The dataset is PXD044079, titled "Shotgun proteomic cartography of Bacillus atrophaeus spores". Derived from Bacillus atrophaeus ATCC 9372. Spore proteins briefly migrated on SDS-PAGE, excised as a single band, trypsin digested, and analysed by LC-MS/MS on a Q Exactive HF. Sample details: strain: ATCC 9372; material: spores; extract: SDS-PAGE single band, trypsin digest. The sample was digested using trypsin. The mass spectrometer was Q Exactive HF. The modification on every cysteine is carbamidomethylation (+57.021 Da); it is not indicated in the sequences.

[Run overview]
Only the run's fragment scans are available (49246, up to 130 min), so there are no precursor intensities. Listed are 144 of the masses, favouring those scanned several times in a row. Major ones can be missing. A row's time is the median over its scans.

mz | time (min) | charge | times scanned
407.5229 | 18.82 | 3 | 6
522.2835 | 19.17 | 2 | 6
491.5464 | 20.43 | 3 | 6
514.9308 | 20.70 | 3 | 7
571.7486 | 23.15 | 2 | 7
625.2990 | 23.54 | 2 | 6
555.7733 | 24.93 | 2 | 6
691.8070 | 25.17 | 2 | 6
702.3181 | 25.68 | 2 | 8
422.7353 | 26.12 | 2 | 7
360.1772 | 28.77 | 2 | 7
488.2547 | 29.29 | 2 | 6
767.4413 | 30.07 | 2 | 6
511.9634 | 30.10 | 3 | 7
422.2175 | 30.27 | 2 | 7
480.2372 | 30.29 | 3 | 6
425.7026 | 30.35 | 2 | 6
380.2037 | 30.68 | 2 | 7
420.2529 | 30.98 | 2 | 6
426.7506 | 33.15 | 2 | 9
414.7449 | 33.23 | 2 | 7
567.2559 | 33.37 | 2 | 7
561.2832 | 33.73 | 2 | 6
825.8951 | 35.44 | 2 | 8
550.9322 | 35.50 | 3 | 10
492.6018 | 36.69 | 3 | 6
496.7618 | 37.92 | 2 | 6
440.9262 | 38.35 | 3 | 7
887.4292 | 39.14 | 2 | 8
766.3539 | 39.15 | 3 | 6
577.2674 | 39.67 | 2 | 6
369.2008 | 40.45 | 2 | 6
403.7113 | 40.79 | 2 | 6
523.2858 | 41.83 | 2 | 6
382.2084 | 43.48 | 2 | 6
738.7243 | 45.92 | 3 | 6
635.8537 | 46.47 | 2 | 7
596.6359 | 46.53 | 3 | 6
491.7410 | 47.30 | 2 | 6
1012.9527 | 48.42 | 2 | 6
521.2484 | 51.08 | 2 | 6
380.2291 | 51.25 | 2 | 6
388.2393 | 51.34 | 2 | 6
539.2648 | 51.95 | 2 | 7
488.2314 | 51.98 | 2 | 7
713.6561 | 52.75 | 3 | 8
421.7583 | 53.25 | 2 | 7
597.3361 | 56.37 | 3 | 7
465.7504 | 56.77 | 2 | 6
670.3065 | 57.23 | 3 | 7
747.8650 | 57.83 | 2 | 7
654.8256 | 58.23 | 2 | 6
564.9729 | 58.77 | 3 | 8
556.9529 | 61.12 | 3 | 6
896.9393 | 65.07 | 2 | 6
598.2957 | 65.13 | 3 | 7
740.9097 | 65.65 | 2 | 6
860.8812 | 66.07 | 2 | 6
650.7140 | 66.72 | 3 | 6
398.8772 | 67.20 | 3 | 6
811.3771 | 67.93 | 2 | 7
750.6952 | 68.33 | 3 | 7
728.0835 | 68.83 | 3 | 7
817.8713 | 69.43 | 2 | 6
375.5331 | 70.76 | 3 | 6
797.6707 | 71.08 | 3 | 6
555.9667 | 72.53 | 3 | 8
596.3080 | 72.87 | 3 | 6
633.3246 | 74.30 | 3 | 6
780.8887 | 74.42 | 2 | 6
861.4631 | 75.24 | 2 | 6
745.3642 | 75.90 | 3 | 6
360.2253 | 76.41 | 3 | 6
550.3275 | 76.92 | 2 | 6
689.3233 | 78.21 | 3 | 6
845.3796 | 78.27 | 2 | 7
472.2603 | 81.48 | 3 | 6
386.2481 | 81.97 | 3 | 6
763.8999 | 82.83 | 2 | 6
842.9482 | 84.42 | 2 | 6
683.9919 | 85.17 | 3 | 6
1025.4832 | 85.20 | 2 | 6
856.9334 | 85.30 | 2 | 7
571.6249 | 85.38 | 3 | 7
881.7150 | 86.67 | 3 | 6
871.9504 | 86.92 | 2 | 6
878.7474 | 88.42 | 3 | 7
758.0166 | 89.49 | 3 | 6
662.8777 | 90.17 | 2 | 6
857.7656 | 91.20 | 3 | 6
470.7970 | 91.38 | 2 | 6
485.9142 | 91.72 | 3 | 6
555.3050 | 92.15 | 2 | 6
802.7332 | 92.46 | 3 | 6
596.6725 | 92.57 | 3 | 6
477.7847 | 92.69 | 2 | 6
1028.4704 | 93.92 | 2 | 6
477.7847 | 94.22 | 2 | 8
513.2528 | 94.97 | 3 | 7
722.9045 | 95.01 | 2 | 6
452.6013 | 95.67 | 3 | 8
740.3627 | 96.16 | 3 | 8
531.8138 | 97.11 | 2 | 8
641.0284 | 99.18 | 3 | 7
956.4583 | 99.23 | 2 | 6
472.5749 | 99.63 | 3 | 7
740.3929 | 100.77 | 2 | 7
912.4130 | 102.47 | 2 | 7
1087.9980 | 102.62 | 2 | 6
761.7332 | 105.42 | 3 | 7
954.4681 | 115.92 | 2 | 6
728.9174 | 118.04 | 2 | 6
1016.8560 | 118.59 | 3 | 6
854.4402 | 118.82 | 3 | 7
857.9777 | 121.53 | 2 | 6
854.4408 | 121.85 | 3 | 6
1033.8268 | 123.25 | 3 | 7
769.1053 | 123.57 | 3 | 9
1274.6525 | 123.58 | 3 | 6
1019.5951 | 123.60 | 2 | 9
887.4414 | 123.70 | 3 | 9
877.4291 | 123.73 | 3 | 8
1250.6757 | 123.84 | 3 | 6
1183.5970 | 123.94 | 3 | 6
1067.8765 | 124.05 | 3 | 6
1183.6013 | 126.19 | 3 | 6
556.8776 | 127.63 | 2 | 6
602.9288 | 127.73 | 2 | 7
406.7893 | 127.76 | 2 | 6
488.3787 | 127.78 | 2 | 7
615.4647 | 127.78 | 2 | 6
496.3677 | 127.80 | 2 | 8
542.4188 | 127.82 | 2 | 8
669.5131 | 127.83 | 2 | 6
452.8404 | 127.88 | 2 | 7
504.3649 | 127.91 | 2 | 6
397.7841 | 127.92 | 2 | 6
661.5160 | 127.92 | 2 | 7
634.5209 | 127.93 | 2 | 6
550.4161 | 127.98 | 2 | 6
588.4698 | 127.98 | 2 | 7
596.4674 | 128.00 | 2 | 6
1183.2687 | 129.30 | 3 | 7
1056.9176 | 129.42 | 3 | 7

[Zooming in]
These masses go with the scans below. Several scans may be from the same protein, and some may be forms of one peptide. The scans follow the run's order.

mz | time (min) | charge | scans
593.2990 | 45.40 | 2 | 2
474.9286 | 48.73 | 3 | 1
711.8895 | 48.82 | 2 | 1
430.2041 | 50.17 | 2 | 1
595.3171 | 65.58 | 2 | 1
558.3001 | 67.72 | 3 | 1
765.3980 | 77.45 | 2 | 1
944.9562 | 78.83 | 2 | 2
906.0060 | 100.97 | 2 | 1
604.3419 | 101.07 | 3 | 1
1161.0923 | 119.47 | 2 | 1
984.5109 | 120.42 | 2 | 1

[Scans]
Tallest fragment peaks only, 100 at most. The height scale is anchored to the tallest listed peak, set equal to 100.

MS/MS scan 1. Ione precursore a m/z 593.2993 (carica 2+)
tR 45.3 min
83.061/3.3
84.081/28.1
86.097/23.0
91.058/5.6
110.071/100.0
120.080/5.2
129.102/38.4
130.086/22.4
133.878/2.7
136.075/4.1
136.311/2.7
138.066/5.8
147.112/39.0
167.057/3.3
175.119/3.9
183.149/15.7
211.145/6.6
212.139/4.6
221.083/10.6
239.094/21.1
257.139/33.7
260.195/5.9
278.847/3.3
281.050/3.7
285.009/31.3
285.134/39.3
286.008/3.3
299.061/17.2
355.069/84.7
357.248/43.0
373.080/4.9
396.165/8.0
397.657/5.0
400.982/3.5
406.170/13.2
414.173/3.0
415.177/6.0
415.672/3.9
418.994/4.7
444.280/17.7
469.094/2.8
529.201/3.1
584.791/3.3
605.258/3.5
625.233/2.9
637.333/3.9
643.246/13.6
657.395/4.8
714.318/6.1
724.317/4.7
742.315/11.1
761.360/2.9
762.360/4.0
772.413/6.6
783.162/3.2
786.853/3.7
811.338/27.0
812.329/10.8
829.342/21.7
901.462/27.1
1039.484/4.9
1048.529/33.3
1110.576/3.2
Peptide call: HFEDNVSPIK (secure)
Peak assignments: 84.081 [imm. K-NH3]; 86.097 [imm. L/I]; 110.071 [imm. H]; 120.080 [imm. F]; 129.102 [y1-H2O]; 130.086 [y1-NH3]; 147.112 [y1]; 183.149 [int PI-CO]; 211.145 [int PI]; 257.139 [a2]; 260.195 [y2]; 285.134 [b2]; 357.248 [y3]; 396.165 [b3-H2O]; 406.170 [b7-H2O 2+]; 414.173 [b3]; 415.177 [b7 2+]; 444.280 [y4]; 529.201 [b4]; 584.791 [prec-NH3 2+]; 625.233 [b5-H2O]; 643.246 [b5]; 657.395 [y6]; 714.318 [a6]; 742.315 [b6]; 772.413 [y7]; 811.338 [b7-H2O]; 812.329 [b7-NH3]; 829.342 [b7]; 901.462 [y8]; 1039.484 [b9]; 1048.529 [y9]

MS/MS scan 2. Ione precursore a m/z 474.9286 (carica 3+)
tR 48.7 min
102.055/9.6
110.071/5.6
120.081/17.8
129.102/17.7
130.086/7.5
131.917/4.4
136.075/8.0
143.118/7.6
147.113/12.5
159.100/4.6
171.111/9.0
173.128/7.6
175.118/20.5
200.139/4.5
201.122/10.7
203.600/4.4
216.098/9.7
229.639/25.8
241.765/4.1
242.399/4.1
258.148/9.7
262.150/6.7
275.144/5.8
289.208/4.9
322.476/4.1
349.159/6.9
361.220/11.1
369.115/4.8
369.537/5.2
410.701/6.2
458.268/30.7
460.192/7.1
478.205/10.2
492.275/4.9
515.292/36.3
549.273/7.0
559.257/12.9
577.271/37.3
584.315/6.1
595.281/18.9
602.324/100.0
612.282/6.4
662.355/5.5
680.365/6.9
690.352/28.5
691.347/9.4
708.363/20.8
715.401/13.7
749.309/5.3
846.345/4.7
Peptide call: EAGHTVIISGPVSR (secure)
Peak assignments: 102.055 [a1]; 110.071 [imm. H]; 173.128 [int TV-CO]; 175.118 [y1]; 201.122 [int TV]; 229.639 [y4 2+]; 258.148 [y5 2+]; 262.150 [y2]; 361.220 [y3]; 458.268 [y4]; 478.205 [b5-H2O]; 515.292 [y5]; 577.271 [b6-H2O]; 584.315 [y6-H2O]; 595.281 [b6]; 602.324 [y6]; 680.365 [a7]; 690.352 [b7-H2O]; 708.363 [b7]; 715.401 [y7]

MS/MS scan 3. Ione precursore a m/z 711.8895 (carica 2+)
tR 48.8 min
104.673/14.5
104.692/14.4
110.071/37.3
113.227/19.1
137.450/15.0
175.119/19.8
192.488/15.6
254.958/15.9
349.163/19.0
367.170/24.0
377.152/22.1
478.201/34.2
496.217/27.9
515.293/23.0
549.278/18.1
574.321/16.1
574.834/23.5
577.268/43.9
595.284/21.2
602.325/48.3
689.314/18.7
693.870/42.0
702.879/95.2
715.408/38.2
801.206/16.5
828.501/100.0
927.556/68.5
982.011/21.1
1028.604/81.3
Same neutral mass as scan 2, in a different charge state and at about the same time. Shared peaks include scan 2's b6, y1, y5, y6 and y7.
Peptide call: EAGHTVIISGPVSR (secure)
Peak assignments: 110.071 [imm. H]; 175.119 [y1]; 367.170 [int AGHT]; 377.152 [b4-H2O]; 478.201 [b5-H2O]; 496.217 [b5]; 515.293 [y5]; 577.268 [b6-H2O]; 595.284 [b6]; 602.325 [y6]; 702.879 [prec-H2O 2+]; 715.408 [y7]; 828.501 [y8]; 927.556 [y9]; 1028.604 [y10]

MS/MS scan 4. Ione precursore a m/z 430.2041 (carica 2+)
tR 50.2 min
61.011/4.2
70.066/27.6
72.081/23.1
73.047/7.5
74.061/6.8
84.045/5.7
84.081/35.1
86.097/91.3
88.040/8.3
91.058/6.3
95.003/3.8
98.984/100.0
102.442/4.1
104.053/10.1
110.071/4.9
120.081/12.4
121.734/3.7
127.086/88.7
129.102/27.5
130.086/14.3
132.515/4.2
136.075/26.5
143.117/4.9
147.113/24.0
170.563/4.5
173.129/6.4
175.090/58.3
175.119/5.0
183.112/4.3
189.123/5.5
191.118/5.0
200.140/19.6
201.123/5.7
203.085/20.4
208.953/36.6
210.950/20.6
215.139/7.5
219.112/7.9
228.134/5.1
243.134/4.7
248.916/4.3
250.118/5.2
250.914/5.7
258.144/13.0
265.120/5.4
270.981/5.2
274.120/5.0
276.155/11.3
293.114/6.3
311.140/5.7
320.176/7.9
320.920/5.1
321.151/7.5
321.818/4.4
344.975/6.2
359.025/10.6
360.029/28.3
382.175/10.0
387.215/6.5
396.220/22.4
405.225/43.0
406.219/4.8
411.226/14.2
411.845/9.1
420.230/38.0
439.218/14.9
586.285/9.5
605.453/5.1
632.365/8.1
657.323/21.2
Peptide call: AMAFYEK (secure)
Peak assignments: 84.045 [imm. E-H2O]; 84.081 [imm. K-NH3]; 104.053 [imm. M]; 120.081 [imm. F]; 129.102 [y1-H2O]; 130.086 [y1-NH3]; 136.075 [imm. Y]; 147.113 [y1]; 175.090 [a2]; 203.085 [b2]; 258.144 [y2-H2O]; 274.120 [b3]; 276.155 [y2]; 382.175 [int AFY]; 439.218 [y3]; 586.285 [y4]; 657.323 [y5]

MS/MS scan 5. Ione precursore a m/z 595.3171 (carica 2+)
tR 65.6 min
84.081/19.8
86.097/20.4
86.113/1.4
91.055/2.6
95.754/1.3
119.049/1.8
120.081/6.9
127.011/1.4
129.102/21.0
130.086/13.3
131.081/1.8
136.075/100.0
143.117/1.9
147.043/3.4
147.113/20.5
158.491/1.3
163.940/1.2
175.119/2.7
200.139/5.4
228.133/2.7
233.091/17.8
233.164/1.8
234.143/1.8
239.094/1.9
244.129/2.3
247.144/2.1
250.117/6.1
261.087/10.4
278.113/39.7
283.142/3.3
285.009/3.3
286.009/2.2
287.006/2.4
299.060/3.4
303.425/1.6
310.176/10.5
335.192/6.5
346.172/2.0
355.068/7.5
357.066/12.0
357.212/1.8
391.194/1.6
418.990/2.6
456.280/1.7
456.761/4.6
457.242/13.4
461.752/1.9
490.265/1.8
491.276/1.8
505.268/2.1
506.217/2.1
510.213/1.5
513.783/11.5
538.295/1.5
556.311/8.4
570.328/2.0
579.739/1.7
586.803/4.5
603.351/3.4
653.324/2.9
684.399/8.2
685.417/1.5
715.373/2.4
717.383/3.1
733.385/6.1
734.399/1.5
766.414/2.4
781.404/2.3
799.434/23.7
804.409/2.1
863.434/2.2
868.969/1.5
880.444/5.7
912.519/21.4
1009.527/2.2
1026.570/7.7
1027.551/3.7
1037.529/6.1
Peptide call: YNIDKVFYK (secure)
Peak assignments: 84.081 [imm. K-NH3]; 86.097 [imm. L/I]; 120.081 [imm. F]; 129.102 [y1-H2O]; 130.086 [y1-NH3]; 136.075 [imm. Y]; 147.113 [y1]; 200.139 [int NI-CO]; 228.133 [int NI]; 244.129 [int DK]; 247.144 [int VF]; 250.117 [a2]; 261.087 [b2-NH3]; 278.113 [b2]; 310.176 [y2]; 357.212 [int IDK]; 391.194 [b3]; 456.280 [int IDKV]; 456.761 [y7 2+]; 457.242 [y3]; 490.265 [int DKVF]; 505.268 [y8-NH3 2+]; 506.217 [b4]; 513.783 [y8 2+]; 556.311 [y4]; 586.803 [prec-NH3 2+]; 684.399 [y5]; 715.373 [b6-H2O]; 733.385 [b6]; 799.434 [y6]; 863.434 [b7-NH3]; 880.444 [b7]; 912.519 [y7]; 1009.527 [y8-NH3]; 1026.570 [y8]

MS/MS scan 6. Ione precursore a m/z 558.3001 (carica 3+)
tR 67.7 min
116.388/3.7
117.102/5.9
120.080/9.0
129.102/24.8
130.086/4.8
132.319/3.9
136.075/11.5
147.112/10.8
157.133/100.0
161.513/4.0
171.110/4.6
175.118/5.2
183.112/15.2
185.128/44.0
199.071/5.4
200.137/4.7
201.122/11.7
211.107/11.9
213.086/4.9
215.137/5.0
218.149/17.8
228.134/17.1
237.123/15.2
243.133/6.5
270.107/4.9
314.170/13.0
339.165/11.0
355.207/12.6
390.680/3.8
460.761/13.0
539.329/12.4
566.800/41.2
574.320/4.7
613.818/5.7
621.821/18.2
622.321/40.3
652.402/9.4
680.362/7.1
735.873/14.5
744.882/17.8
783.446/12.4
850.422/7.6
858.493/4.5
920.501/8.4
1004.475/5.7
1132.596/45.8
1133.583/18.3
Peptide call: ALEVQPDHMLALHAK (secure)
Peak assignments: 129.102 [y1-H2O]; 130.086 [y1-NH3]; 147.112 [y1]; 157.133 [a2]; 185.128 [b2]; 200.137 [y2-H2O]; 201.122 [y2-NH3]; 213.086 [int PD]; 215.137 [int LE-CO]; 218.149 [y2]; 228.134 [int VQ]; 243.133 [int LE]; 314.170 [b3]; 355.207 [y3]; 460.761 [y8 2+]; 539.329 [y5]; 566.800 [y10 2+]; 621.821 [y11-H2O 2+]; 622.321 [y11-NH3 2+]; 652.402 [y6]; 680.362 [y12 2+]; 735.873 [y13-H2O 2+]; 744.882 [y13 2+]; 783.446 [y7]; 920.501 [y8]; 1132.596 [y10]

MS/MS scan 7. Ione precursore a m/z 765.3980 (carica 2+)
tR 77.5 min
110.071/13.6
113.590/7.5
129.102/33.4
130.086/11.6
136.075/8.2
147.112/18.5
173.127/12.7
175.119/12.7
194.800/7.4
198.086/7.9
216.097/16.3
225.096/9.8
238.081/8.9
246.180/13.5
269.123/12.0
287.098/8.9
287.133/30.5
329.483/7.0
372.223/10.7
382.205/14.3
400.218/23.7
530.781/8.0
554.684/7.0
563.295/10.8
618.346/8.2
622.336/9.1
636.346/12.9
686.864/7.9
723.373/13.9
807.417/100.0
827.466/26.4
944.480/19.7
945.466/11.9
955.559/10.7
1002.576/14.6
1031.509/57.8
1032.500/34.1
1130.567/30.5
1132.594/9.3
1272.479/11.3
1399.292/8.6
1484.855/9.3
Peptide call: SAGALVSHPFGSIMR (secure)
Peak assignments: 110.071 [imm. H]; 175.119 [y1]; 198.086 [b3-H2O]; 216.097 [b3]; 225.096 [int SH]; 269.123 [b4-H2O]; 287.133 [b4]; 372.223 [a5]; 382.205 [b5-H2O]; 400.218 [b5]; 563.295 [y5]; 622.336 [y11 2+]; 723.373 [b8]; 807.417 [y7]; 944.480 [y8]; 1031.509 [y9]; 1130.567 [y10]

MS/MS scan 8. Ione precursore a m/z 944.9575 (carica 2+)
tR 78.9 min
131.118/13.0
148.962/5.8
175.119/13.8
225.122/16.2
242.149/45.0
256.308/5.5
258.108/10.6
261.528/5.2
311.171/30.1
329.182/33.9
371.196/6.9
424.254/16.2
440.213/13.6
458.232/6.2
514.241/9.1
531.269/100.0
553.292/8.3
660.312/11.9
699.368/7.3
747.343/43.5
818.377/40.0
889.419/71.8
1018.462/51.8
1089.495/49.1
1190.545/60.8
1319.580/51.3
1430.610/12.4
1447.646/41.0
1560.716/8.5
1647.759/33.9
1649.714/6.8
Peptide call: LQSLQETAEAASEPMQR (secure)
Peak assignments: 175.119 [y1]; 225.122 [b2-NH3]; 242.149 [b2]; 258.108 [int QE]; 311.171 [b3-H2O]; 329.182 [b3]; 424.254 [b4-H2O]; 514.241 [y4-NH3]; 531.269 [y4]; 553.292 [b5-NH3]; 660.312 [y5]; 699.368 [b6]; 747.343 [y6]; 818.377 [y7]; 889.419 [y8]; 1018.462 [y9]; 1089.495 [y10]; 1190.545 [y11]; 1319.580 [y12]; 1430.610 [y13-NH3]; 1447.646 [y13]; 1560.716 [y14]; 1647.759 [y15]

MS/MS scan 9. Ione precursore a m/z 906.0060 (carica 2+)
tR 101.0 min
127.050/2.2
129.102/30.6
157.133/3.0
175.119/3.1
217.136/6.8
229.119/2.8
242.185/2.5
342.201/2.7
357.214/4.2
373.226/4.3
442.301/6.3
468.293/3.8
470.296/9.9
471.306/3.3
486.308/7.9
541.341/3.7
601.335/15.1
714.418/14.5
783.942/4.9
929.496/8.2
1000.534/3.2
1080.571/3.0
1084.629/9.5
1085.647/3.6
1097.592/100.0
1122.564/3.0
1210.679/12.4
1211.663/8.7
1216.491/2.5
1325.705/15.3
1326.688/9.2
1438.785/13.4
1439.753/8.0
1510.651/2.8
Peptide call: MIKIDIPAPNVTITER (secure)
Peak assignments: 175.119 [y1]; 217.136 [a2]; 229.119 [int ID]; 242.185 [int IK]; 342.201 [int IDI]; 357.214 [int KID]; 373.226 [b3]; 468.293 [b4-H2O]; 470.296 [int IKID]; 486.308 [b4]; 601.335 [b5]; 714.418 [b6]; 783.942 [y14 2+]; 929.496 [y8]; 1000.534 [y9]; 1080.571 [y10-NH3]; 1097.592 [y10]; 1210.679 [y11]; 1325.705 [y12]; 1438.785 [y13]

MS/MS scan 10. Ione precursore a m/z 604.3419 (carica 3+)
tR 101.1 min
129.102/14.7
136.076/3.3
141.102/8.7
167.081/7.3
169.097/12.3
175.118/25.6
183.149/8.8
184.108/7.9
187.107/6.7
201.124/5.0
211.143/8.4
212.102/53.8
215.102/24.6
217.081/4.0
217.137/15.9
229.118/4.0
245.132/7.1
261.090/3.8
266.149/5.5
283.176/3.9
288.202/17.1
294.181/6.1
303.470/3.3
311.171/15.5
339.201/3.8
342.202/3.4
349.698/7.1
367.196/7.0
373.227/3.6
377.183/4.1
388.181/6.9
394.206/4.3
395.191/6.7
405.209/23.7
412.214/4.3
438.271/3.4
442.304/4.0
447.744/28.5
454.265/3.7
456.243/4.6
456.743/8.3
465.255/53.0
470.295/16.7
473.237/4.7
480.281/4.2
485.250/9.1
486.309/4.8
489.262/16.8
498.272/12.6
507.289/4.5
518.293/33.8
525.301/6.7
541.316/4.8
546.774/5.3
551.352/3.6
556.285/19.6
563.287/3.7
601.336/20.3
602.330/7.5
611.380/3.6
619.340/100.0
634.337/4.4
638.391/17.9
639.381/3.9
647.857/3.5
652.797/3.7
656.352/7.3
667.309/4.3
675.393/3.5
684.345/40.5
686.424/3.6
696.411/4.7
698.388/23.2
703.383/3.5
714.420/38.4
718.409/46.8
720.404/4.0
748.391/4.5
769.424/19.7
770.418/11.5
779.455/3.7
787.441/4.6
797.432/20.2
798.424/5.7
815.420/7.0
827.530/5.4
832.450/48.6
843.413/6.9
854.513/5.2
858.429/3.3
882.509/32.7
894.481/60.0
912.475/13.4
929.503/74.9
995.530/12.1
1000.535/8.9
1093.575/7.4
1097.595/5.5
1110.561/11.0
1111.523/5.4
Same neutral mass as scan 9, at another charge and at about the same time. The peaks in common include scan 9's b3, b4, b5, b6, y1, y8, y9 and y10.
Peptide call: MIKIDIPAPNVTITER (secure)
Peak assignments: 141.102 [int PA-CO]; 169.097 [int PA]; 175.118 [y1]; 183.149 [int IP-CO]; 184.108 [int PN-CO]; 201.124 [int VT]; 211.143 [int IP]; 212.102 [int PN]; 217.137 [a2]; 229.118 [int ID]; 245.132 [b2]; 266.149 [int PAP]; 311.171 [int PNV]; 342.202 [int IDI]; 373.227 [b3]; 388.181 [y3-NH3]; 405.209 [y3]; 456.743 [y8-NH3 2+]; 465.255 [y8 2+]; 470.295 [int IKID]; 486.309 [b4]; 518.293 [y4]; 525.301 [int PNVTI]; 601.336 [b5]; 619.340 [y5]; 686.424 [a6]; 696.411 [b6-H2O]; 714.420 [b6]; 718.409 [y6]; 815.420 [y7-NH3]; 832.450 [y7]; 854.513 [a8]; 882.509 [b8]; 912.475 [y8-NH3]; 929.503 [y8]; 1000.535 [y9]; 1097.595 [y10]
Probable co-eluting peptide: VDTPLQAYFR, charge 2, m/z 605.32; its peaks: 215.102 [b2]; 485.250 [y3]; 556.285 [y4]; 684.345 [y5]; 797.432 [y6]; 894.481 [y7]; 995.530 [y8]; 1110.561 [y9]

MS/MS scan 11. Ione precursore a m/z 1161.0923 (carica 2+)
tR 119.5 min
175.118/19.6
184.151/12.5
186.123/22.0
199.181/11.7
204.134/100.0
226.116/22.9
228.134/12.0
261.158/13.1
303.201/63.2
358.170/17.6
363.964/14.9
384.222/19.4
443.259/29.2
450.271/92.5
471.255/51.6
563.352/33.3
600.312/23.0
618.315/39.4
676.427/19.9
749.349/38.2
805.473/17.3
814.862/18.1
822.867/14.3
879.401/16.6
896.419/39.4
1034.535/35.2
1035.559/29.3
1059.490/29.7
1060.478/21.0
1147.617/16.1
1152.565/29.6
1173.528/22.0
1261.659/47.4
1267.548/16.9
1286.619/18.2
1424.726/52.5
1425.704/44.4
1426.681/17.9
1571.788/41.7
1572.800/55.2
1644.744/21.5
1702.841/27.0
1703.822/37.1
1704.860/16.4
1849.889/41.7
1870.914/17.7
Peptide call: DKGGIFMFYNINDELLFVGK via the M+1 peak (secure)
Peak assignments: 186.123 [y2-H2O]; 204.134 [y2]; 226.116 [b2-H2O]; 228.134 [int NI]; 261.158 [int IF]; 303.201 [y3]; 358.170 [b4]; 443.259 [a5]; 450.271 [y4]; 471.255 [b5]; 563.352 [y5]; 600.312 [b6-H2O]; 618.315 [b6]; 676.427 [y6]; 749.349 [b13-H2O 2+]; 805.473 [y7]; 822.867 [b14 2+]; 879.401 [b15 2+]; 896.419 [b8]; 1034.535 [y9]; 1059.490 [b9]; 1147.617 [y10]; 1173.528 [b10]; 1261.659 [y11]; 1286.619 [b11]; 1424.726 [y12]; 1571.788 [y13]; 1572.800 [y13 13C]; 1644.744 [b14]; 1702.841 [y14]; 1849.889 [y15]; 1870.914 [b16]

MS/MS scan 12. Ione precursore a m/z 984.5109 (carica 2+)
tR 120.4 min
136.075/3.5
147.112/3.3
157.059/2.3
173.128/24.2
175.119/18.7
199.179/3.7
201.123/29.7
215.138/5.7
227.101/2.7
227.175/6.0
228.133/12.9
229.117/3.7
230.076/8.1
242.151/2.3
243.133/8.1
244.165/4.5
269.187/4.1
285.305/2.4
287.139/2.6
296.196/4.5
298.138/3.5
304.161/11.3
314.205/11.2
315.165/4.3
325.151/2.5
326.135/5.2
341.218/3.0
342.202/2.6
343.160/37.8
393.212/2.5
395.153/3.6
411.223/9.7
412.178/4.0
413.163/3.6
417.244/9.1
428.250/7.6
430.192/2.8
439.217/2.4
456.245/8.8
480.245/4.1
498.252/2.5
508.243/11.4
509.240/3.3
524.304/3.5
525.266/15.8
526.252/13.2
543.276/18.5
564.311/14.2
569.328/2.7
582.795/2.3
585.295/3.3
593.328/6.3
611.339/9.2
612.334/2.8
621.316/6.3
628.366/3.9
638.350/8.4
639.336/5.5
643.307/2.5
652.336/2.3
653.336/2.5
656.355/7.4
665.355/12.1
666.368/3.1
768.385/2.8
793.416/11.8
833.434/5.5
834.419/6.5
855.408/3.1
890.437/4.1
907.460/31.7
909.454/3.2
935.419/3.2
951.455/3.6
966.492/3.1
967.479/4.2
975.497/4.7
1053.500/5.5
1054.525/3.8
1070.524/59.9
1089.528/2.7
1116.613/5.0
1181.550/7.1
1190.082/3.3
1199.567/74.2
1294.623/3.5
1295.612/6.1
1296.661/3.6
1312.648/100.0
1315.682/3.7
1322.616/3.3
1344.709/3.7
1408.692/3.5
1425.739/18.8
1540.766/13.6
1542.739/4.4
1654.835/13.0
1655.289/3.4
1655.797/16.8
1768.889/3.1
Peptide call: SLLNDILEYNQTFIER (secure)
Peak assignments: 136.075 [imm. Y]; 173.128 [a2]; 175.119 [y1]; 199.179 [int LL-CO]; 201.123 [b2]; 215.138 [int LE-CO]; 227.175 [int LL]; 228.133 [int LN]; 229.117 [int DI]; 230.076 [int ND]; 243.133 [int LE]; 296.196 [b3-H2O]; 304.161 [y2]; 314.205 [b3]; 341.218 [int LLN]; 342.202 [int DIL]; 343.160 [int LND]; 411.223 [b4-NH3]; 417.244 [y3]; 428.250 [b4]; 456.245 [int LLND]; 525.266 [b5-H2O]; 526.252 [b5-NH3]; 543.276 [b5]; 564.311 [y4]; 628.366 [a6]; 638.350 [b6-H2O]; 639.336 [b6-NH3]; 656.355 [b6]; 665.355 [y5]; 793.416 [y6]; 890.437 [y7-NH3]; 907.460 [y7]; 975.497 [prec-H2O 2+]; 1053.500 [y8-NH3]; 1070.524 [y8]; 1181.550 [y9-H2O]; 1199.567 [y9]; 1295.612 [y10-NH3]; 1312.648 [y10]; 1425.739 [y11]; 1540.766 [y12]

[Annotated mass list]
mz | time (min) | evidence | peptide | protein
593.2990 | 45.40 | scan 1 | HFEDNVSPIK | Excinuclease (A0ABM5M0R0)
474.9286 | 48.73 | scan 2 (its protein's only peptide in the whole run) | EAGHTVIISGPVSR | Spore protein (A0ABM5LWM6) (rests on one peptide)
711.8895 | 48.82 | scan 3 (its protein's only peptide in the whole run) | EAGHTVIISGPVSR | Spore protein (A0ABM5LWM6) (rests on one peptide)
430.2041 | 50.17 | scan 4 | AMAFYEK | Tetratricopeptide repeat family protein (A0ABM5LZ60)
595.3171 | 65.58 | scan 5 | YNIDKVFYK | Excinuclease (A0ABM5M0R0)
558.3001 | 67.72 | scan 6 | ALEVQPDHMLALHAK | Tetratricopeptide repeat family protein (A0ABM5LZ60)
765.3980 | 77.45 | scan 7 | SAGALVSHPFGSIMR | carbonic anhydrase (A0ABN3ZE89)
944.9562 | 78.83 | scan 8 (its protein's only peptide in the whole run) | LQSLQETAEAASEPMQR | YkuJ (A0ABM5LVP1) (rests on one peptide)
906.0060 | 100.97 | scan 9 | MIKIDIPAPNVTITER | Excinuclease (A0ABM5M0R0)
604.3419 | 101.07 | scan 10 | MIKIDIPAPNVTITER | Excinuclease (A0ABM5M0R0)
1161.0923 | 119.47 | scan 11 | DKGGIFMFYNINDELLFVGK via the M+1 peak | Excinuclease (A0ABM5M0R0)
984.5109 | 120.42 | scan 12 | SLLNDILEYNQTFIER | carbonic anhydrase (A0ABN3ZE89)

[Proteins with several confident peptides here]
- Scans 1, 5, 9, 10 and 11: 4 peptides of Excinuclease (BATR1942_14240, A0ABM5M0R0). These scans cover residues 1-16, 42-61, 72-81 and 116-124 of its 124 residues.
- Scans 4 and 6: 2 peptides of Tetratricopeptide repeat family protein (BATR1942_11470, A0ABM5LZ60). These scans cover residues 53-59 and 196-210 of its 216 residues.
- Scans 7 and 12: 2 peptides of carbonic anhydrase (BATR1942_13135, A0ABN3ZE89). These scans cover residues 2-17 and 63-77 of its 189 residues.